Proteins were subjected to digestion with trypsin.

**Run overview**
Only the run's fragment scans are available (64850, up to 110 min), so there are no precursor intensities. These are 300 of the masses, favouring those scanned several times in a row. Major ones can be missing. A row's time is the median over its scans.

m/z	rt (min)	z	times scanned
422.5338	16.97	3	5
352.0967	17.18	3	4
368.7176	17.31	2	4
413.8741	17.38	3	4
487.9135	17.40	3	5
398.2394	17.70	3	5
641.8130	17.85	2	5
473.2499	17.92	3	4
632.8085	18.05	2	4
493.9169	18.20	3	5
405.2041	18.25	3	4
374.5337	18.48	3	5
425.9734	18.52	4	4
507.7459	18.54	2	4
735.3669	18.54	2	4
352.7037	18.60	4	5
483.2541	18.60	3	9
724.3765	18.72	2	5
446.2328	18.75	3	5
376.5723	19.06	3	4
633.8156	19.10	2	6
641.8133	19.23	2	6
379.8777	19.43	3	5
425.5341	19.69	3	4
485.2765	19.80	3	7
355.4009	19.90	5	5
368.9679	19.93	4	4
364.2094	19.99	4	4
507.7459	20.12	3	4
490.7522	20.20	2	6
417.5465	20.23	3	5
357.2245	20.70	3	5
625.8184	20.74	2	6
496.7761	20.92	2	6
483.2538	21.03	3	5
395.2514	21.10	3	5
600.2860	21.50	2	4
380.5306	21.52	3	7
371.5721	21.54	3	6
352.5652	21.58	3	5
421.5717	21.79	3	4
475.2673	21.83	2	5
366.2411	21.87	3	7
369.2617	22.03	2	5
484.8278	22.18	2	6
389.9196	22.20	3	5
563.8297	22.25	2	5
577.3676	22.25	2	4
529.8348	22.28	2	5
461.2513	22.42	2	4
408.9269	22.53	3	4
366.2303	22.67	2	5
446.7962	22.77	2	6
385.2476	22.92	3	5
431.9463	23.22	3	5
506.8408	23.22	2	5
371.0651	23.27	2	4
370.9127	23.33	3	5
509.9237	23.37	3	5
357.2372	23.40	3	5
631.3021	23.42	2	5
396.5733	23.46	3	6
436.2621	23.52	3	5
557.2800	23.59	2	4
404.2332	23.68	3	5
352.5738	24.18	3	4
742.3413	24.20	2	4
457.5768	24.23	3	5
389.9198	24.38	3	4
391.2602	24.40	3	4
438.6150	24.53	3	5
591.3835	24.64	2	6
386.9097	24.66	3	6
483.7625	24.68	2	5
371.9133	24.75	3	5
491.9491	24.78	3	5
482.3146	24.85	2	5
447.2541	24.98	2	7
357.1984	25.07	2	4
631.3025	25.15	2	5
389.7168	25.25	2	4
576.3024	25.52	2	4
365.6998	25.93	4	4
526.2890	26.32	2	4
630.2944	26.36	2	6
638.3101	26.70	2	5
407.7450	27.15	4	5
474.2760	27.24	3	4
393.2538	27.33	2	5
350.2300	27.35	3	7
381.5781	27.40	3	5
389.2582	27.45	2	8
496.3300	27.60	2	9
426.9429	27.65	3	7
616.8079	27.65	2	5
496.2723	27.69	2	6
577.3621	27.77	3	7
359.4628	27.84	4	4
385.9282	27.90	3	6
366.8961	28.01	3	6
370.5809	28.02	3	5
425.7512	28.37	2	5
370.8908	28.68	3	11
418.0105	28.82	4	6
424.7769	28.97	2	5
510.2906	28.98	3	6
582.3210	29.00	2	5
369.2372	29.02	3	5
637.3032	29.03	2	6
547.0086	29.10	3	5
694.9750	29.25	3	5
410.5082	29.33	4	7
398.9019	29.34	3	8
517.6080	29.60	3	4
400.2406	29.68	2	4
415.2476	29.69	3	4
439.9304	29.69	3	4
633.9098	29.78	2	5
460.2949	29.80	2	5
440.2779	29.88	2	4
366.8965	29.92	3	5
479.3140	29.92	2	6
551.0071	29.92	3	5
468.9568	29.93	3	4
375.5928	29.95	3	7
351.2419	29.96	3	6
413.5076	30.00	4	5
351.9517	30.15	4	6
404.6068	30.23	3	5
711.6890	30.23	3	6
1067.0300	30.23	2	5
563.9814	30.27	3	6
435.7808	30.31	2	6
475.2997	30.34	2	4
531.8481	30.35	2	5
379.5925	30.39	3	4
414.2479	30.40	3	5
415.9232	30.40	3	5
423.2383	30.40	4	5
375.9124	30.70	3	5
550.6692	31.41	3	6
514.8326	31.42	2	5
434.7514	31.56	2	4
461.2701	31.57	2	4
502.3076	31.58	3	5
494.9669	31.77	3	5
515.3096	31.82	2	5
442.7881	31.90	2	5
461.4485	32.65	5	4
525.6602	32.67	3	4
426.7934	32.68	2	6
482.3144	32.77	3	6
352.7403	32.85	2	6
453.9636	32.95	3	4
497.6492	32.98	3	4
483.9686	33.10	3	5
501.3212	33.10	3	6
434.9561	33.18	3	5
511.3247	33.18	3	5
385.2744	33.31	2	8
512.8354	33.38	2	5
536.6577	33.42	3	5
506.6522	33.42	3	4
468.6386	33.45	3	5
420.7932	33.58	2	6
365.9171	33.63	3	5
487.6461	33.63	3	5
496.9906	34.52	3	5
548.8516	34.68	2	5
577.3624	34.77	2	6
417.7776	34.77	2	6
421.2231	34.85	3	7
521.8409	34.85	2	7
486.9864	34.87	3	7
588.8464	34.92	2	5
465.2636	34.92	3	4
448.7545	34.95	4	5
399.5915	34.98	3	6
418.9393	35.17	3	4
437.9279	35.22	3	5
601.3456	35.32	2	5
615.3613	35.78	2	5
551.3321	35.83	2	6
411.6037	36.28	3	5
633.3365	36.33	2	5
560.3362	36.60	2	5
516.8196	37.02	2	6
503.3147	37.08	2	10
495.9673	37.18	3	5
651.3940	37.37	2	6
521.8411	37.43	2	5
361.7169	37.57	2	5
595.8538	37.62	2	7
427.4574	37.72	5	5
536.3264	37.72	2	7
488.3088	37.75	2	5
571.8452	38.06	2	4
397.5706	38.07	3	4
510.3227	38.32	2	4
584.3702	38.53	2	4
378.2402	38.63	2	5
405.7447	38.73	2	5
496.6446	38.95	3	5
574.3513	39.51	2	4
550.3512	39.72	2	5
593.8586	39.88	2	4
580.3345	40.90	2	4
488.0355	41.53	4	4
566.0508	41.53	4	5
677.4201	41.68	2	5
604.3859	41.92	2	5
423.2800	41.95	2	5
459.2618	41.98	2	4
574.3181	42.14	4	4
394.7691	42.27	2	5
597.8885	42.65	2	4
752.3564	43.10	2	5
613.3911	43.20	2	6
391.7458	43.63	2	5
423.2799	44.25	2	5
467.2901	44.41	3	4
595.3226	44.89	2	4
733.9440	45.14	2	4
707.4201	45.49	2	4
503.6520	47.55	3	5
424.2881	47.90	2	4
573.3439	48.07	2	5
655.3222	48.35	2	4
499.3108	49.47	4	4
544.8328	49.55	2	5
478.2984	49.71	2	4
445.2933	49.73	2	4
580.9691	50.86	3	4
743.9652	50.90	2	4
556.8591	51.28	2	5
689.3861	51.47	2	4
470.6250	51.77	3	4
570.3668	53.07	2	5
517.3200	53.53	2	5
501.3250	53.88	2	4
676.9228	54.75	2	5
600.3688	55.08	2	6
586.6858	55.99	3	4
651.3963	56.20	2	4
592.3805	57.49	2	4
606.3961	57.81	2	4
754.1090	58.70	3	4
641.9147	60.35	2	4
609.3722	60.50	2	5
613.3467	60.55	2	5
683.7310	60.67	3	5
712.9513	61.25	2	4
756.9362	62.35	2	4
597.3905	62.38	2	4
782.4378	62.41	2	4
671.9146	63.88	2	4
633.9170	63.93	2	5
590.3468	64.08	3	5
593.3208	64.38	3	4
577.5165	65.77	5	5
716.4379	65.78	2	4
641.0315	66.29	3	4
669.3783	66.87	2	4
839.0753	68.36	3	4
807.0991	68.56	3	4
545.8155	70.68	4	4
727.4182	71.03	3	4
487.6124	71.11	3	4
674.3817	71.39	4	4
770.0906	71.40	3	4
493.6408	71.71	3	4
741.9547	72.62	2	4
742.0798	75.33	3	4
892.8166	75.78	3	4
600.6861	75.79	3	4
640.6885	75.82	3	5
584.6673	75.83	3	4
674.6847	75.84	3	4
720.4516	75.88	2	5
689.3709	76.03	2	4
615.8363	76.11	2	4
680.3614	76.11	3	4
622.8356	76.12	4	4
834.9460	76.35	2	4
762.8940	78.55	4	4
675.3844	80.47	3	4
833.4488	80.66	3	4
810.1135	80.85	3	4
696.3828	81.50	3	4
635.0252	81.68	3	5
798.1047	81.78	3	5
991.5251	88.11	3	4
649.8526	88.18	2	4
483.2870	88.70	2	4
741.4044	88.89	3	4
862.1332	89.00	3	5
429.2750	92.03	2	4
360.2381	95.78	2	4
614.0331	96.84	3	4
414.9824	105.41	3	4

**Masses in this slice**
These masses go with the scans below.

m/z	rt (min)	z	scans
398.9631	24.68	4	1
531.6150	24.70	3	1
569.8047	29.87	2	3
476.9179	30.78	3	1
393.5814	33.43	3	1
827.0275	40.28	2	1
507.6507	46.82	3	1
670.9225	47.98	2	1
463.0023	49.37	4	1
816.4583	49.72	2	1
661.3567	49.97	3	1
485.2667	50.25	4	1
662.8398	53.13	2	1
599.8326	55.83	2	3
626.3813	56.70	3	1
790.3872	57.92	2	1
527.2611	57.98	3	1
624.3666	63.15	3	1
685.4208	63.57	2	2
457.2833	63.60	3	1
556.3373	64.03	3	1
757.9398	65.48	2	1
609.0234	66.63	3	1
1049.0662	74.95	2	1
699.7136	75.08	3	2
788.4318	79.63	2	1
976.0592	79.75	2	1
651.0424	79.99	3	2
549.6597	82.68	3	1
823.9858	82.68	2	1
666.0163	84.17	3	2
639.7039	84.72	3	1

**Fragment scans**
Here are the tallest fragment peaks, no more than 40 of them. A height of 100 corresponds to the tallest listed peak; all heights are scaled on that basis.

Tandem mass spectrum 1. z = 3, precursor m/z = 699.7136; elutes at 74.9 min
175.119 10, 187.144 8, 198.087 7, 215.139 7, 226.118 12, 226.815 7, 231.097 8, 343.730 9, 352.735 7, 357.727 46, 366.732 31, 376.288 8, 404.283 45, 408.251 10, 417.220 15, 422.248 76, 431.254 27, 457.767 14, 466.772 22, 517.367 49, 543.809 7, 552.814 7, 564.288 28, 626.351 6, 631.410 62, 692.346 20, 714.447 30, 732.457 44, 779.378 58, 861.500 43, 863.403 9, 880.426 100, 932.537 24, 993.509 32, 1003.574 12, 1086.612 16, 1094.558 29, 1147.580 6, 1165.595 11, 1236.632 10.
Peak assignments: {"y1": 175.119, "y3": 417.220, "y4": 564.288, "y5": 692.346, "y6": 779.378, "y7": 880.426, "y8": 993.509, "y9": 1094.558, "y10": 1165.595, "y11": 1236.632, "b1": 404.283, "b2": 517.367, "b3": 631.410, "b4": 732.457, "b5": 861.500, "b6": 932.537, "b7": 1003.574, "y7-NH3": 863.403, "y10-H2O": 1147.580, "b4-H2O": 714.447, "b8-H2O": 1086.612, "a1": 376.288, "int. TL-CO": 187.144, "int. TL": 215.139, "int. TE": 231.097}
Interpretation: [+304.2071]-VLNTEAATLTSQFNQR
Probability: 99%

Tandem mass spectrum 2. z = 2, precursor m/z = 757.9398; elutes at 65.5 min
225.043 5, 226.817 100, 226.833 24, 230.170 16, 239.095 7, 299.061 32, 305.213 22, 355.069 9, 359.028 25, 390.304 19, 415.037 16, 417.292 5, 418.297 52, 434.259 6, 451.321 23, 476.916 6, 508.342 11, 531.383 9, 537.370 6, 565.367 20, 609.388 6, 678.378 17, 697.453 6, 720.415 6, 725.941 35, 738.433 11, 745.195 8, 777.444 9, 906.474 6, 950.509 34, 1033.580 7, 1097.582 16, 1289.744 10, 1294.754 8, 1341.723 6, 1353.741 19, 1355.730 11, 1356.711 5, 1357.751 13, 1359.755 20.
Peak assignments: {"y1": 451.321, "y2": 508.342, "y3": 609.388, "y4": 738.433, "y6": 950.509, "y7": 1097.582, "b1": 418.297, "b2": 565.367, "b4": 777.444, "y4-H2O": 720.415, "a1": 390.304, "a2": 537.370, "whole tag": 305.213}
Interpretation: [+304.2071]-IFPDETGK[+304.2071]
Probability: 99%

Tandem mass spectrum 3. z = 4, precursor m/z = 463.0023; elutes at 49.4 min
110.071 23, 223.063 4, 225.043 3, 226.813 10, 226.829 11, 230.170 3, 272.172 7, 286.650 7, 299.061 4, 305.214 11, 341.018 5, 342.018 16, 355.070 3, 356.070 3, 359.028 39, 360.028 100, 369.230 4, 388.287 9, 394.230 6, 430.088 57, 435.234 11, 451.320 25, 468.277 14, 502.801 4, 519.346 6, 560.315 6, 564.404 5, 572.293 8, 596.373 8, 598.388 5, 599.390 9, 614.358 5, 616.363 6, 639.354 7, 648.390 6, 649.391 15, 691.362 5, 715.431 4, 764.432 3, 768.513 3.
Peak assignments: {"y2": 272.172, "y3": 435.234, "y4": 572.293, "y4++": 286.650, "y5++": 502.801, "y6++": 560.315, "y8++": 691.362, "b1": 468.277, "b5++": 639.354, "immonium H": 110.071, "whole tag": 305.214}
Interpretation: [+304.2071]-YFDN[+0.9840]K[+304.2071]HYPR
Probability: 99%

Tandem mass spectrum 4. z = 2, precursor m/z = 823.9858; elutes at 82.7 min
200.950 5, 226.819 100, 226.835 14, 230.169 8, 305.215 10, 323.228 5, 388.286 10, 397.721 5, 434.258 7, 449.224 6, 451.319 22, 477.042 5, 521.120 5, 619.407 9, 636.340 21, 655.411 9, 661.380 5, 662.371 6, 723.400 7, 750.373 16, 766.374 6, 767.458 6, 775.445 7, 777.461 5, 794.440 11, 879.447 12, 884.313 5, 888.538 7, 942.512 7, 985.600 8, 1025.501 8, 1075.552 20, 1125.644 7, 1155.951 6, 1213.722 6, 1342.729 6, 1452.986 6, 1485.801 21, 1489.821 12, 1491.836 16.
Peak assignments: {"y9": 985.600, "y11": 1213.722, "b1": 434.258, "b3": 662.371, "b4": 775.445, "b5": 888.538, "whole tag": 305.215}
Interpretation: [+304.2071]-EIDLIVSSPLTR
Probability: 65%
Alternative assignments: [+304.2071]-ELDLIVSSPLTR - 25%
These differ only by I and L, which have the same mass.

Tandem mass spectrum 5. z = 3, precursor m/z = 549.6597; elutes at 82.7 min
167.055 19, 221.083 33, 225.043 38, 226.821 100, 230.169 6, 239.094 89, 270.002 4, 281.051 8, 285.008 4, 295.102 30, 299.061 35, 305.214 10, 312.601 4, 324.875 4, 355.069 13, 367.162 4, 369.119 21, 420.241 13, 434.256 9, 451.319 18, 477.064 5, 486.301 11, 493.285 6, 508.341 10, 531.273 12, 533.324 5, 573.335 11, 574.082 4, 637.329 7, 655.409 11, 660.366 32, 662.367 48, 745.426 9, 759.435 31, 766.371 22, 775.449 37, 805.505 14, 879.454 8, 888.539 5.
Peak assignments: {"y4": 486.301, "y5": 573.335, "y6": 660.366, "y7": 759.435, "b1": 434.256, "b3": 662.367, "b4": 775.449, "b5": 888.539, "whole tag": 305.214}
Interpretation: [+304.2071]-EIDLIVSSPLTR
Probability: 70%
Alternative assignments: [+304.2071]-ELDLIVSSPLTR - 30%
These differ only by I and L, which have the same mass.

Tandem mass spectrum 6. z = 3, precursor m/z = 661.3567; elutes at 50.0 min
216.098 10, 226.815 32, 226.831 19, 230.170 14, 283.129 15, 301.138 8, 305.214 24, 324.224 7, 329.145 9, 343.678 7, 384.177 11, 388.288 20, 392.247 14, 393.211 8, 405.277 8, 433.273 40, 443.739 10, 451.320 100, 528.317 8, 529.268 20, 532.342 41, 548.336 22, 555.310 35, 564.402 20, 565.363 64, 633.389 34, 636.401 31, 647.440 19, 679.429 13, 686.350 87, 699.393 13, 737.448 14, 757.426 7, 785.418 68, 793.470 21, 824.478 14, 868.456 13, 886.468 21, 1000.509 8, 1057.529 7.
Peak assignments: {"y1": 451.320, "y2": 565.363, "y3": 636.401, "y4": 737.448, "y5": 824.478, "b1": 392.247, "b2": 555.310, "b3": 686.350, "b4": 785.418, "b5": 886.468, "b6": 1000.509, "b7": 1057.529, "y2-NH3": 548.336, "b5-H2O": 868.456, "a4": 757.426, "int. TN": 216.098, "whole tag": 305.214}
Interpretation: [+304.2071]-SYMVTNGTSTANK[+304.2071]
Probability: 99%

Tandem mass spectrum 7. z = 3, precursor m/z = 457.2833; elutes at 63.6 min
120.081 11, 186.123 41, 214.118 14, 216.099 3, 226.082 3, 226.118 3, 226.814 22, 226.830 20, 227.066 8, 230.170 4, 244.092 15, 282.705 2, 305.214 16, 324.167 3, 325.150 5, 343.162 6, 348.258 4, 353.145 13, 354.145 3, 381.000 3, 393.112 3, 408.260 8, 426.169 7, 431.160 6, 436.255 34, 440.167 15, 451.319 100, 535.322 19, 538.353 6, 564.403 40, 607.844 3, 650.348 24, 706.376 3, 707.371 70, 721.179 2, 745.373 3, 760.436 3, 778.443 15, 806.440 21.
Peak assignments: {"y1": 451.319, "y2": 564.403, "y2++": 282.705, "b1": 436.255, "b2": 535.322, "b3": 650.348, "b4": 707.371, "b5": 806.440, "a1": 408.260, "a5": 778.443, "whole tag": 305.214}
Interpretation: [+304.2071]-MVDGVIK[+304.2071]
Probability: 98%

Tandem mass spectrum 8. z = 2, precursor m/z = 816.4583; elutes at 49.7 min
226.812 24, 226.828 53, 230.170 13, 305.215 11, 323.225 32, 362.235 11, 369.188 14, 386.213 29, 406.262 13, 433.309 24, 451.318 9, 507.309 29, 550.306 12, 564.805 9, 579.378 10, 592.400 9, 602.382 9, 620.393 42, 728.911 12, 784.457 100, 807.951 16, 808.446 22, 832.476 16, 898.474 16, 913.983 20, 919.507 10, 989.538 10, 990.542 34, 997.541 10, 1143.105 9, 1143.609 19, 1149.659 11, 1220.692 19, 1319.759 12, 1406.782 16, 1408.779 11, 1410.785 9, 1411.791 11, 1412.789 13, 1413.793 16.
Peak assignments: {"y1": 451.318, "y2": 579.378, "b1": 362.235, "y4-NH3": 808.446, "b7-CH4SO": 989.538, "a2": 433.309, "parent-CH4SO++": 784.457, "parent-NH3++": 807.951, "whole tag": 305.215}
Interpretation: [+304.2071]-GVMTNM[+15.9949]VQK[+304.2071]
Probability: 60%
Alternative assignments: [+304.2071]-GVM[+15.9949]TNMVQK[+304.2071] - 30%
Positional isomers that this scan does not fully resolve.

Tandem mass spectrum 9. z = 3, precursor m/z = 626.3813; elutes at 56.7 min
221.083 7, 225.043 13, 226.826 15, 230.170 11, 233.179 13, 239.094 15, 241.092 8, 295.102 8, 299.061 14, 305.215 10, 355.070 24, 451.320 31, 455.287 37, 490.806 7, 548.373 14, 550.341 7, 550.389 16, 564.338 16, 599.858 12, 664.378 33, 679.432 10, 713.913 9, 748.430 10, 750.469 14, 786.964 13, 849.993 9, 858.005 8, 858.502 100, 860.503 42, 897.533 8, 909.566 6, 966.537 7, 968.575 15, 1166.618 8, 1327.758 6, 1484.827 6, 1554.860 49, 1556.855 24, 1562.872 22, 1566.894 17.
Peak assignments: {"y1": 451.320, "y2": 550.389, "y3": 679.432, "y4": 750.469, "y5": 897.533, "y6": 968.575, "b3": 909.566, "b3++": 455.287, "b4++": 490.806, "b5++": 564.338, "b6++": 599.858, "b7": 1327.758, "b7++": 664.378, "b8++": 713.913, "whole tag": 305.215}
Interpretation: [+304.2071]-GK[+304.2071]DAFAEVK[+304.2071]
Probability: 99%

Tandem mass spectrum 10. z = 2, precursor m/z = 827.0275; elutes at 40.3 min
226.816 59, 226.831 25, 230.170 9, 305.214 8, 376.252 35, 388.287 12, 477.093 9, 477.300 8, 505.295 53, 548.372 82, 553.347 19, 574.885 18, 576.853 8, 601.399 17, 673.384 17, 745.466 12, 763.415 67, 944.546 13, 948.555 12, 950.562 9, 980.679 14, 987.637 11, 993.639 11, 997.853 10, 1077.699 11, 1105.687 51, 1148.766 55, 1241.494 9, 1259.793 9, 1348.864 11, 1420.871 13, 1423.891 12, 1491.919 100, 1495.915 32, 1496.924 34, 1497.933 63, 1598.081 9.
Peak assignments: {"y2": 548.372, "y3": 980.679, "y5": 1148.766, "y5++": 574.885, "b1": 376.252, "b2": 505.295, "b4": 673.384, "b5": 1105.687, "b5++": 553.347, "y6-H2O": 1259.793, "a2": 477.300, "a5": 1077.699, "int. PAK[+304.2071]": 601.399, "whole tag": 305.214}
Interpretation: [+304.2071]-AEPAK[+304.2071]PK[+304.2071]
Probability: 95%

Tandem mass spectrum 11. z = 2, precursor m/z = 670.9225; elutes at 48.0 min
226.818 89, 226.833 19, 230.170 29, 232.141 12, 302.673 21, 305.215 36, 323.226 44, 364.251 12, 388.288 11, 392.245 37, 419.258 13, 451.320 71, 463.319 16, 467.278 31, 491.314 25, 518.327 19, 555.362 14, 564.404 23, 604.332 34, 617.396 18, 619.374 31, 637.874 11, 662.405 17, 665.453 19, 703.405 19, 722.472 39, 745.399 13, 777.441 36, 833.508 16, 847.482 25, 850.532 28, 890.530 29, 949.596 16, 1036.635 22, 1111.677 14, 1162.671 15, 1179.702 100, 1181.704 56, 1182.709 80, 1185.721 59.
Peak assignments: {"y1": 451.320, "y2": 564.404, "y3": 665.453, "y4": 722.472, "y5": 850.532, "y6": 949.596, "b1": 392.245, "b2": 491.314, "b3": 619.374, "b5": 777.441, "b6": 890.530, "y5-NH3": 833.508, "a1": 364.251, "a2": 463.319, "parent-NH3++": 662.405, "whole tag": 305.215}
Interpretation: [+304.2071]-SVQGTLK[+304.2071]
Probability: 99%

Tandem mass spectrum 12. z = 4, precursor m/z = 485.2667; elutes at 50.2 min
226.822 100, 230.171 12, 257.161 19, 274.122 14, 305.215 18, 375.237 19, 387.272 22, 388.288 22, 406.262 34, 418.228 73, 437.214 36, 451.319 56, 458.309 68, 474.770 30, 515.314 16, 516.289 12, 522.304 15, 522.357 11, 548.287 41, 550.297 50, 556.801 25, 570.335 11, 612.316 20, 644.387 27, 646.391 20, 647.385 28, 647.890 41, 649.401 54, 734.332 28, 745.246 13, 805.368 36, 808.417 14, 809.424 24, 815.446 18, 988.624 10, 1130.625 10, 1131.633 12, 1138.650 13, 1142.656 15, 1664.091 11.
Peak assignments: {"y3": 387.272, "y4": 458.309, "y5": 644.387, "b2": 570.335, "b4++": 418.228, "b5++": 474.770, "b6++": 548.287, "b7++": 612.316, "y2-NH3": 257.161, "whole tag": 305.215}
Interpretation: [+304.2071]-QHQHLM[+15.9949]QAWAIVR
Probability: 99%

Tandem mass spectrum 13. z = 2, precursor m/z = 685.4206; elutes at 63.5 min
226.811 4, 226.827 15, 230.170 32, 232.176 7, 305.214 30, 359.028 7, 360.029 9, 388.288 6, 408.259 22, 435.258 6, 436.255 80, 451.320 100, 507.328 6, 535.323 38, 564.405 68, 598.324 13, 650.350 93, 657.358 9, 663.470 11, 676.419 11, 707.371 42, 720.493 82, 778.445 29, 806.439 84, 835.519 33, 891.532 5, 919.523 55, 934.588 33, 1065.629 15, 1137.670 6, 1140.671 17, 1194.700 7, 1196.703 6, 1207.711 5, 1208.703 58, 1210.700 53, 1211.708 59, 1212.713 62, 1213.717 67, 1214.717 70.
Same neutral mass as scan 7, at another charge and at about the same time. Shared peaks include that scan's b1, b2, b3, b4, b5, y1 and y2.
Peak assignments: {"y1": 451.320, "y2": 564.405, "y3": 663.470, "y4": 720.493, "y5": 835.519, "y6": 934.588, "b1": 436.255, "b2": 535.323, "b3": 650.350, "b4": 707.371, "b5": 806.439, "b6": 919.523, "a1": 408.259, "a2": 507.328, "a5": 778.445, "a6": 891.532, "parent-H2O++": 676.419, "whole tag": 305.214}
Interpretation: [+304.2071]-MVDGVIK[+304.2071]
Probability: 99%

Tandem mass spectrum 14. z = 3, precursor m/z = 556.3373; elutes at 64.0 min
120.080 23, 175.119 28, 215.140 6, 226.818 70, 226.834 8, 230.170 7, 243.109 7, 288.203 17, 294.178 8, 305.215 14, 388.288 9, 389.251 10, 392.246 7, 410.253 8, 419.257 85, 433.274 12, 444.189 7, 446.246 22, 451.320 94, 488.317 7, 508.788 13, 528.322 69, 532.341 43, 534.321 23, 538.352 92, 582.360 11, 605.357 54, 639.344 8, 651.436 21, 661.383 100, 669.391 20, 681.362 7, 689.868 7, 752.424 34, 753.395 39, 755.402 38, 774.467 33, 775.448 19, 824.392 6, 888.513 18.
Peak assignments: {"y1": 451.320, "y2": 538.352, "y3": 651.436, "b1": 419.257, "b2": 532.341, "b3": 661.383, "b4": 774.467, "b5": 888.513, "int. NQ": 243.109, "whole tag": 305.215}
Interpretation: [+304.2071]-NIELNQLSK[+304.2071]
Probability: 99%

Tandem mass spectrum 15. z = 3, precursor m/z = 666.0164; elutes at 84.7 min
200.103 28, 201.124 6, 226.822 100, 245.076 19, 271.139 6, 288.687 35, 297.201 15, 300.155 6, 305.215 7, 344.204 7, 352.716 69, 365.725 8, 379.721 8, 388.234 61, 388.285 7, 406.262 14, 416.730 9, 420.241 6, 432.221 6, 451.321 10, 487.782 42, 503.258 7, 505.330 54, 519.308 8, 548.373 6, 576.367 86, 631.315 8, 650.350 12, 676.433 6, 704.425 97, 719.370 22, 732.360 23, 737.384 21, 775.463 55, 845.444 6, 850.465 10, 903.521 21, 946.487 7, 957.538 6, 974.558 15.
Peak assignments: {"y3": 432.221, "y4": 503.258, "y5": 631.315, "y6": 732.360, "y7": 845.444, "y8": 946.487, "b1": 420.241, "b2": 519.308, "b3": 650.350, "b4": 737.384, "b5": 850.465, "b4-H2O": 719.370, "whole tag": 305.215}
Interpretation: [+304.2071]-DVMSLAETLTQAQER
Probability: 90%

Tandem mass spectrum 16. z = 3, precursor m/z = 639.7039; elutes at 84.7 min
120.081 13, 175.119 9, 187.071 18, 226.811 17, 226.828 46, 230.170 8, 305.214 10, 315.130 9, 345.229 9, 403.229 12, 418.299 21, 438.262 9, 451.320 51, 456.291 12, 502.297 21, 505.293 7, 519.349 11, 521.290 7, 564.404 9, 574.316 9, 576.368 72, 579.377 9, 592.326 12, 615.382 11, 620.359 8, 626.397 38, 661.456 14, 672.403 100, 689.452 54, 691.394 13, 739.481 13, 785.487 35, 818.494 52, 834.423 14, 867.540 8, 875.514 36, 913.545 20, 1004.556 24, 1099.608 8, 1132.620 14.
Peak assignments: {"y1": 175.119, "y3": 403.229, "y4": 502.297, "y5": 615.382, "y6": 672.403, "y7": 785.487, "y8": 913.545, "y10": 1099.608, "b1": 418.299, "b2": 519.349, "b3": 576.368, "b4": 689.452, "b5": 818.494, "b6": 875.514, "b7": 1004.556, "b8": 1132.620, "a4": 661.456, "int. EG": 187.071, "int. GEQ": 315.130, "whole tag": 305.214}
Interpretation: [+304.2071]-LTGLEGEQLGIVS[+27.9949]LR
Probability: 90%

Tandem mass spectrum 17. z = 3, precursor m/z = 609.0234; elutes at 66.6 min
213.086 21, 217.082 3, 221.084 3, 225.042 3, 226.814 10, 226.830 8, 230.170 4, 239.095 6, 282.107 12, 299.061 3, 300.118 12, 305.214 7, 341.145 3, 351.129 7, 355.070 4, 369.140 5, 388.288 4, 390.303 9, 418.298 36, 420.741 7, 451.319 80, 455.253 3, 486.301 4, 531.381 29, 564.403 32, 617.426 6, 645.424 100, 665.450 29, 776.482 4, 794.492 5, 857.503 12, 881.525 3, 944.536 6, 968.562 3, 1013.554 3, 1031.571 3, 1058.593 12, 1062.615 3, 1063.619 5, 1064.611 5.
Peak assignments: {"y1": 451.319, "y2": 564.403, "y3": 665.450, "y4": 794.492, "y5": 881.525, "y6": 968.562, "b1": 418.298, "b2": 531.381, "b3": 645.424, "b5": 857.503, "b6": 944.536, "b7": 1031.571, "y4-H2O": 776.482, "b7-H2O": 1013.554, "a1": 390.303, "a3": 617.426, "int. PD": 213.086, "int. SE": 217.082, "int. PDS-H2O": 282.107, "int. PDS": 300.118, "whole tag": 305.214}
Interpretation: [+304.2071]-ILNPDSSETLK[+304.2071]
Probability: 99%

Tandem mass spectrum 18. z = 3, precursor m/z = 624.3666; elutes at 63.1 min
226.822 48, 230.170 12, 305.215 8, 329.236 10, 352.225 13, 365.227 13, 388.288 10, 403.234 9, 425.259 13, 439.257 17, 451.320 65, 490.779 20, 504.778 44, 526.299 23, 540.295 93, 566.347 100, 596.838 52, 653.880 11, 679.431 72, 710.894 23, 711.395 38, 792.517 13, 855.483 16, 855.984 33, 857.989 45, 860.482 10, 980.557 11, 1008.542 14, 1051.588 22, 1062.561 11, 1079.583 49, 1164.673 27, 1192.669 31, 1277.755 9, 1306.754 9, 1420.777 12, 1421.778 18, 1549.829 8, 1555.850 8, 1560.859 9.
Peak assignments: {"y1": 451.320, "y2": 566.347, "y3": 679.431, "y4": 792.517, "b3++": 352.225, "b5++": 439.257, "b6": 1008.542, "b6++": 504.778, "b7": 1079.583, "b7++": 540.295, "b8": 1192.669, "b8++": 596.838, "b10": 1420.777, "b10++": 710.894, "b5-NH3": 860.482, "b7-NH3": 1062.561, "a6": 980.557, "a7": 1051.588, "a8": 1164.673, "whole tag": 305.215, "b10++ 13C": 711.395, "b10 13C": 1421.778}
Interpretation: [+304.2071]-RIESSMAIIDK[+304.2071]
Probability: 99%

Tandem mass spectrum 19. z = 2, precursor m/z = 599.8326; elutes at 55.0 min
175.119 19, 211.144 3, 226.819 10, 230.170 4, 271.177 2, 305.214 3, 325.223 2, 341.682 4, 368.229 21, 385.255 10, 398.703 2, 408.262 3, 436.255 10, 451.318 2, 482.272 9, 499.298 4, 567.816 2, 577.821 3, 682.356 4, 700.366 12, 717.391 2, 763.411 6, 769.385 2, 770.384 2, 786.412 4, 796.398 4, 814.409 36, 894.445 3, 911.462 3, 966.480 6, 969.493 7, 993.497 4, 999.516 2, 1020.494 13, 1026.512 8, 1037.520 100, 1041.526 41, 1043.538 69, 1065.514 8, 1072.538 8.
Peak assignments: {"y1": 175.119, "y3": 385.255, "y4": 499.298, "y6": 763.411, "b1": 436.255, "b3": 700.366, "b4": 814.409, "b5": 911.462, "y2-NH3": 271.177, "y3-NH3": 368.229, "y4-NH3": 482.272, "b3-H2O": 682.356, "b4-H2O": 796.398, "a1": 408.262, "a4": 786.412, "whole tag": 305.214}
Interpretation: [+304.2071]-MYTNPLR
Probability: 99%

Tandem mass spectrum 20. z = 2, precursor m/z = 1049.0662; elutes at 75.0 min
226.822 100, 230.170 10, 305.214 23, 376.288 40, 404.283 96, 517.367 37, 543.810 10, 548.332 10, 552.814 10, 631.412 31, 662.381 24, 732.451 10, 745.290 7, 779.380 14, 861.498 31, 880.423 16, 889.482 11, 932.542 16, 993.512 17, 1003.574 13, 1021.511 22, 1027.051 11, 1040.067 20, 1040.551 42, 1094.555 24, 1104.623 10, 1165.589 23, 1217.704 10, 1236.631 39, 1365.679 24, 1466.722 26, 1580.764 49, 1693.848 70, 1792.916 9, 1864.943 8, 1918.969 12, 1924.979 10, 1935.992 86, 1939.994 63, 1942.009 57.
Same neutral mass as scan 1, at another charge and at about the same time. The peaks in common include scan 1's b6, b7, y6, y7, y8, y9, y10 and y11.
Peak assignments: {"y6": 779.380, "y7": 880.423, "y8": 993.512, "y9": 1094.555, "y10": 1165.589, "y11": 1236.631, "y12": 1365.679, "y13": 1466.722, "y14": 1580.764, "y15": 1693.848, "b1": 404.283, "b2": 517.367, "b3": 631.412, "b4": 732.451, "b5": 861.498, "b6": 932.542, "b7": 1003.574, "b8": 1104.623, "b9": 1217.704, "a1": 376.288, "parent-H2O++": 1040.067, "parent-NH3++": 1040.551, "whole tag": 305.214}
Interpretation: [+304.2071]-VLNTEAATLTSQFNQR
Probability: 99%

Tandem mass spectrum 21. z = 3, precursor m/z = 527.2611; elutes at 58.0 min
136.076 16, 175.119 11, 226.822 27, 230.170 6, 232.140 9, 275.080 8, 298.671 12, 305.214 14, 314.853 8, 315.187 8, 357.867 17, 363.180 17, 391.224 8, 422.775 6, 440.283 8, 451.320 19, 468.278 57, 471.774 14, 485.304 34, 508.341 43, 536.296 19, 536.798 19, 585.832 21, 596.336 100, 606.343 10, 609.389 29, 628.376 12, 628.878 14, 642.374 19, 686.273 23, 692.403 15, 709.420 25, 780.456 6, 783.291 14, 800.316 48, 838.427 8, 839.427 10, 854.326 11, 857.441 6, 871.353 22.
Peak assignments: {"y1": 175.119, "y2": 232.140, "y3": 363.180, "y5": 686.273, "y6": 800.316, "y7": 871.353, "b1": 468.278, "b2": 596.336, "b3": 709.420, "b4": 780.456, "y6-NH3": 783.291, "y7-NH3": 854.326, "a1": 440.283, "int. NC[+57.0215]": 275.080, "immonium Y": 136.076, "whole tag": 305.214}
Interpretation: [+304.2071]-YQLANC[+57.0215]YMGR
Probability: 99%

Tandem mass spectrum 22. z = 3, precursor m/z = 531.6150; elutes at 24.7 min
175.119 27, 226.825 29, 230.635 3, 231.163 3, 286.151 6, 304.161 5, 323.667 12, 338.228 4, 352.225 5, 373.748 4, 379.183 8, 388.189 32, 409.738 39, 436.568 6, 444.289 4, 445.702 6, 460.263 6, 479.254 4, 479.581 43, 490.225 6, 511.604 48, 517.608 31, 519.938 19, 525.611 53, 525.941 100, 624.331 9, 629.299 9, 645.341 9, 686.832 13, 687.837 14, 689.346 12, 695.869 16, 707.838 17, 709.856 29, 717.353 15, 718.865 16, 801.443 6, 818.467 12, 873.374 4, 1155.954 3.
Peak assignments: {"y1": 175.119, "y2": 304.161, "y3": 460.263, "y3++": 230.635, "y5++": 323.667, "y6++": 388.189, "y7++": 445.702, "b1++": 231.163, "b3++": 352.225, "b4": 818.467, "b4++": 409.738, "b8++": 645.341, "b9++": 709.856, "y2-H2O": 286.151, "y5-NH3": 629.299, "y6-H2O++": 379.183, "y7-NH3": 873.374, "b4-NH3": 801.443, "parent-H2O+++": 525.611, "parent-NH3+++": 525.941}
Interpretation: [+304.2071]-RIEDEGERER
Probability: 99%

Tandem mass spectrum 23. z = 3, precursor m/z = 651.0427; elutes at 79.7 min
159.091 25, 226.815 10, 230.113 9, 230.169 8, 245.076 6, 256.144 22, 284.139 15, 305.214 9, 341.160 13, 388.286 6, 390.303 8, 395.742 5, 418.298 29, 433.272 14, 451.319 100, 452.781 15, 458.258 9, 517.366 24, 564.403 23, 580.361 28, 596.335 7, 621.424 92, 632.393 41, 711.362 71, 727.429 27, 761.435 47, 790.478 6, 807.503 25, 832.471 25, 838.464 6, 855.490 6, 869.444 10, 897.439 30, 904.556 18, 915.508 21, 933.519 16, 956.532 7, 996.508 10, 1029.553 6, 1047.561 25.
Peak assignments: {"y1": 451.319, "y2": 564.403, "y3": 621.424, "y4": 807.503, "y5": 904.556, "y5++": 452.781, "b1": 418.298, "b2": 517.366, "b3": 632.393, "b4": 761.435, "b5": 832.471, "b6": 933.519, "b7": 1047.561, "y4-NH3": 790.478, "y4-NH3++": 395.742, "b6-H2O": 915.508, "b7-H2O": 1029.553, "a1": 390.303, "int. DE": 245.076, "int. PW-CO": 256.144, "int. PW": 284.139, "int. PWG": 341.160, "immonium W": 159.091, "whole tag": 305.214}
Interpretation: [+304.2071]-IVDEATNPWGIK[+304.2071]
Probability: 99%
Probably mixed in: [+304.2071]-QYDWVTQFEK[+304.2071] [z=3] - y2 580.361, b2 596.335, b3 711.362, y3 727.429, y4 855.490, b4 897.439, y5 956.532, b5 996.508

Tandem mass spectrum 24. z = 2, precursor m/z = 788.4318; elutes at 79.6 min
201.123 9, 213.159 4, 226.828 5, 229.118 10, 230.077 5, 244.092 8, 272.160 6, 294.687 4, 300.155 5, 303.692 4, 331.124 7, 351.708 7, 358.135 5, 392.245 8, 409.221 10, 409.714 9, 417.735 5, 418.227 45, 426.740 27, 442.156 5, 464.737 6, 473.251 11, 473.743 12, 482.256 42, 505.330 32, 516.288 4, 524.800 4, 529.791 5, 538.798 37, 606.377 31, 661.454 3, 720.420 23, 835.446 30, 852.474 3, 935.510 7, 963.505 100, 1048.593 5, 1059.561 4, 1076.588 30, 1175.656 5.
Peak assignments: no assignments
Interpretation: unassigned

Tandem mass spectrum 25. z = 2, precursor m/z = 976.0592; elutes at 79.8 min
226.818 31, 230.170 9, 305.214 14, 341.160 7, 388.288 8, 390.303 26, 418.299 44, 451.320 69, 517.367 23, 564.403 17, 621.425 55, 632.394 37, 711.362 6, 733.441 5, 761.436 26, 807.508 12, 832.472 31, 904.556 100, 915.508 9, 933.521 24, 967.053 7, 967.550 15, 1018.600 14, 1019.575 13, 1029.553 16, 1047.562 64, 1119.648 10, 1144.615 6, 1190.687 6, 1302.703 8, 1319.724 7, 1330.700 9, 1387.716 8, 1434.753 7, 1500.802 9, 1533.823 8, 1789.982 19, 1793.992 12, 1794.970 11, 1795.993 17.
Same neutral mass as scan 23, in a different charge state and at about the same time. The peaks in common include scan 23's b5, b6, b7, y1, y2, y3, y4 and y5.
Peak assignments: {"y1": 451.320, "y2": 564.403, "y3": 621.425, "y4": 807.508, "y5": 904.556, "y6": 1018.600, "y7": 1119.648, "y8": 1190.687, "y9": 1319.724, "y10": 1434.753, "y11": 1533.823, "b1": 418.299, "b2": 517.367, "b3": 632.394, "b4": 761.436, "b5": 832.472, "b6": 933.521, "b7": 1047.562, "b8": 1144.615, "b9": 1330.700, "b10": 1387.716, "b11": 1500.802, "y9-NH3": 1302.703, "b6-H2O": 915.508, "b7-H2O": 1029.553, "a1": 390.303, "a4": 733.441, "a7": 1019.575, "parent-H2O++": 967.053, "parent-NH3++": 967.550, "int. PWG": 341.160, "whole tag": 305.214}
Interpretation: [+304.2071]-IVDEATNPWGIK[+304.2071]
Probability: 99%

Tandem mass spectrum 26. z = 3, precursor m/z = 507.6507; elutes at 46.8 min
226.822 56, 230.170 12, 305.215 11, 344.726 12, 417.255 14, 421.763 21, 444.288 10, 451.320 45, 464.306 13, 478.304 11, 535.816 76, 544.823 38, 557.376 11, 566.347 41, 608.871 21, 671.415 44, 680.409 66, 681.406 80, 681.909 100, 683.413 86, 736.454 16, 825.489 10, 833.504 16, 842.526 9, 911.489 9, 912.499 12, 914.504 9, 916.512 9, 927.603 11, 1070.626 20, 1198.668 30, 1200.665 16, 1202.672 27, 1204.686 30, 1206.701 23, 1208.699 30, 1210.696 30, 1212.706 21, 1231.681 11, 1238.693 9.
Peak assignments: {"y1": 451.320, "y2": 566.347, "y4": 736.454, "y5": 833.504, "y5++": 417.255, "b3++": 344.726, "b5": 842.526, "b5++": 421.763, "b6++": 478.304, "b7": 1070.626, "b7++": 535.816, "b2-NH3": 557.376, "b3-NH3": 671.415, "b5-NH3": 825.489, "whole tag": 305.215}
Interpretation: [+304.2071]-RINPGIDK[+304.2071]
Probability: 99%

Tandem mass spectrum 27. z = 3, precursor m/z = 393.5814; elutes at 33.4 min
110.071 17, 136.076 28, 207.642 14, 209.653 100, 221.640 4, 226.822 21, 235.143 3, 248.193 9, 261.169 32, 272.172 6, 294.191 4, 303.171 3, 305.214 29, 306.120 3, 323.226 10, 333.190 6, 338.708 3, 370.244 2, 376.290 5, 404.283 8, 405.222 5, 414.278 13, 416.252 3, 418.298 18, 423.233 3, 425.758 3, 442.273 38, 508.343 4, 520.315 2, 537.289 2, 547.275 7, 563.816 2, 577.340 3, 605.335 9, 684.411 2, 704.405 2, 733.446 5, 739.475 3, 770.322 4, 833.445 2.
Peak assignments: no assignments
Interpretation: unassigned

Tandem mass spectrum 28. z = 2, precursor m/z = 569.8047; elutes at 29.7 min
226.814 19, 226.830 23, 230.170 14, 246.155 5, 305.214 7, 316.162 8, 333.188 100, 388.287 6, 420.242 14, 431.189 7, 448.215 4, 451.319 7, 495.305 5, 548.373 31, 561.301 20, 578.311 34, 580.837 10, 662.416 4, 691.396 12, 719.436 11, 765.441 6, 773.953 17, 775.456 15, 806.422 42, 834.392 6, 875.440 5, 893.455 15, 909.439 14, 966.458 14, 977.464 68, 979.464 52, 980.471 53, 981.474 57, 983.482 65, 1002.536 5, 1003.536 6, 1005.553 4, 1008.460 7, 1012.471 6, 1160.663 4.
Peak assignments: {"y2": 246.155, "y3": 333.188, "y4": 448.215, "y5": 561.301, "b3": 578.311, "b4": 691.396, "b5": 806.422, "b6": 893.455, "y3-NH3": 316.162, "y4-NH3": 431.189, "b6-H2O": 875.440, "whole tag": 305.214}
Interpretation: [+304.2071]-GSEIDSAR
Probability: 99%

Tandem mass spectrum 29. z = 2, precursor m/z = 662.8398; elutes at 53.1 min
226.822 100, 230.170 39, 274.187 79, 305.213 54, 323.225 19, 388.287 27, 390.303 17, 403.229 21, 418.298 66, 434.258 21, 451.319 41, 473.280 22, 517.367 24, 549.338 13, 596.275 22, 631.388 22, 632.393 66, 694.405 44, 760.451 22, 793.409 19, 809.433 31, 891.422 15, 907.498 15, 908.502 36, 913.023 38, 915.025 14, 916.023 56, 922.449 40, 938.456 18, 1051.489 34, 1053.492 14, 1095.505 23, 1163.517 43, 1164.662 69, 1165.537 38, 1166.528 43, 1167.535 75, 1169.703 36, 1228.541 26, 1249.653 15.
Peak assignments: {"y2": 274.187, "y3": 403.229, "y7": 891.422, "b1": 434.258, "b4": 793.409, "b5": 922.449, "b6": 1051.489, "whole tag": 305.213}
Interpretation: [+304.2071]-EIDMEEVR
Probability: 95%

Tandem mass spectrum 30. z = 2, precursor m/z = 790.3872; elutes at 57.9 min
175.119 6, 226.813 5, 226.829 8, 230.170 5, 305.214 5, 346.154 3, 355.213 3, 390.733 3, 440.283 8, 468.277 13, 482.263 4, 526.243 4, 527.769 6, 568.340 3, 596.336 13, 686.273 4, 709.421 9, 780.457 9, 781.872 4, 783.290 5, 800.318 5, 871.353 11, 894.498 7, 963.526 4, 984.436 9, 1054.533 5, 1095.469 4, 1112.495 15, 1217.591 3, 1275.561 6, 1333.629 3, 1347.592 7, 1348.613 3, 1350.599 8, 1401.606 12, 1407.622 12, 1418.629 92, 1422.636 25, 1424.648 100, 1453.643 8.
Same neutral mass as scan 21, at another charge and at about the same time. The peaks in common include that scan's b1, b2, b3, b4, y1, y5, y6 and y7.
Peak assignments: {"y1": 175.119, "y4": 526.243, "y5": 686.273, "y6": 800.318, "y7": 871.353, "y8": 984.436, "y9": 1112.495, "b1": 468.277, "b2": 596.336, "b3": 709.421, "b4": 780.457, "b5": 894.498, "b6": 1054.533, "b7": 1217.591, "y3-NH3": 346.154, "y6-NH3": 783.290, "y9-NH3": 1095.469, "a1": 440.283, "a2": 568.340, "parent-NH3++": 781.872, "whole tag": 305.214}
Interpretation: [+304.2071]-YQLANC[+57.0215]YMGR
Probability: 99%

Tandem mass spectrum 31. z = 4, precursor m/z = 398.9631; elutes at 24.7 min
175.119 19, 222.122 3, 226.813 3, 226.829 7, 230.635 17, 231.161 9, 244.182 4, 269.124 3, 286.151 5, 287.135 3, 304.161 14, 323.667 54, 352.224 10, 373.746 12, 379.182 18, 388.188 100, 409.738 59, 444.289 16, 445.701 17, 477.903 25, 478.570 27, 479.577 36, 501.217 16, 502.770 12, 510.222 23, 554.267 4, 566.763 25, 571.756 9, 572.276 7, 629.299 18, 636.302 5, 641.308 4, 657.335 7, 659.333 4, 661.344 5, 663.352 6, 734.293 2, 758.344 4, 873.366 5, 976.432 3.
The same neutral mass as scan 22, at another charge and at about the same time. The peaks in common include scan 22's b3++, b4++, y1, y2, y3++, y5++, y6++ and y7++.
Peak assignments: {"y1": 175.119, "y2": 304.161, "y3++": 230.635, "y5++": 323.667, "y6++": 388.188, "y7++": 445.701, "y8++": 510.222, "y9++": 566.763, "b1++": 231.161, "b3++": 352.224, "b4++": 409.738, "b6++": 502.770, "y2-H2O": 286.151, "y2-NH3": 287.135, "y3-NH3++": 222.122, "y4-NH3": 572.276, "y5-NH3": 629.299, "y6-NH3": 758.344, "y6-H2O++": 379.182, "y7-NH3": 873.366, "y8-H2O++": 501.217}
Interpretation: [+304.2071]-RIEDEGERER
Probability: 99%

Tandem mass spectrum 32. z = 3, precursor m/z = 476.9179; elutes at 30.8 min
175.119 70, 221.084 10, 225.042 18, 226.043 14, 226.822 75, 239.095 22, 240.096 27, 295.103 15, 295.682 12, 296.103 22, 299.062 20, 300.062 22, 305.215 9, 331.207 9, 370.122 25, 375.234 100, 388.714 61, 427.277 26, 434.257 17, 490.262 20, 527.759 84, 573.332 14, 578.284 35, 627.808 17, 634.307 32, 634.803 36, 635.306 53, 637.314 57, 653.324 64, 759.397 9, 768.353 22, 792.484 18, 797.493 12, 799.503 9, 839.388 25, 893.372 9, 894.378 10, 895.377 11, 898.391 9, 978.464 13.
Peak assignments: {"y1": 175.119, "y3": 375.234, "y4": 490.262, "y5": 653.324, "y6": 768.353, "y7": 839.388, "b1": 434.257, "b2++": 295.682, "b4++": 388.714, "b6++": 527.759, "b7++": 578.284, "y8-NH3": 978.464, "b2-NH3": 573.332, "b4-NH3": 759.397, "whole tag": 305.215}
Interpretation: [+304.2071]-ERADYDTVR
Probability: 99%

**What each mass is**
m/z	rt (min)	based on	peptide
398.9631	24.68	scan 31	[+304.2071]-RIEDEGERER
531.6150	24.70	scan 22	[+304.2071]-RIEDEGERER
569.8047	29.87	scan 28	[+304.2071]-GSEIDSAR
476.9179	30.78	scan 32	[+304.2071]-ERADYDTVR
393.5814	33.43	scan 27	unassigned
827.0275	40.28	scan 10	[+304.2071]-AEPAK[+304.2071]PK[+304.2071]
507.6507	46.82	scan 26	[+304.2071]-RINPGIDK[+304.2071]
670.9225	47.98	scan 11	[+304.2071]-SVQGTLK[+304.2071]
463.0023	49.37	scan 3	[+304.2071]-YFDN[+0.9840]K[+304.2071]HYPR
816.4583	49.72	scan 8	[+304.2071]-GVMTNM[+15.9949]VQK[+304.2071] (site uncertain)
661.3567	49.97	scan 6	[+304.2071]-SYMVTNGTSTANK[+304.2071]
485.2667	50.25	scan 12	[+304.2071]-QHQHLM[+15.9949]QAWAIVR
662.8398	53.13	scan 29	[+304.2071]-EIDMEEVR
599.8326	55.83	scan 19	[+304.2071]-MYTNPLR
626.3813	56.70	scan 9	[+304.2071]-GK[+304.2071]DAFAEVK[+304.2071]
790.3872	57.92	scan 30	[+304.2071]-YQLANC[+57.0215]YMGR
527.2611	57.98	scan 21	[+304.2071]-YQLANC[+57.0215]YMGR
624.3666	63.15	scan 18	[+304.2071]-RIESSMAIIDK[+304.2071]
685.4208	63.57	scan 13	[+304.2071]-MVDGVIK[+304.2071]
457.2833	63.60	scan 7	[+304.2071]-MVDGVIK[+304.2071]
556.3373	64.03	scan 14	[+304.2071]-NIELNQLSK[+304.2071]
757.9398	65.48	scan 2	[+304.2071]-IFPDETGK[+304.2071]
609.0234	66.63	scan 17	[+304.2071]-ILNPDSSETLK[+304.2071]
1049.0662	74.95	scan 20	[+304.2071]-VLNTEAATLTSQFNQR
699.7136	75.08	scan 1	[+304.2071]-VLNTEAATLTSQFNQR
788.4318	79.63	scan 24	unassigned
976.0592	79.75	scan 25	[+304.2071]-IVDEATNPWGIK[+304.2071]
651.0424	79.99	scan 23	[+304.2071]-IVDEATNPWGIK[+304.2071]
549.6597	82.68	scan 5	[+304.2071]-EIDLIVSSPLTR (I or L uncertain)
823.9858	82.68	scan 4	[+304.2071]-EIDLIVSSPLTR (I or L uncertain)
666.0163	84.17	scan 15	[+304.2071]-DVMSLAETLTQAQER
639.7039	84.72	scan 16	[+304.2071]-LTGLEGEQLGIVS[+27.9949]LR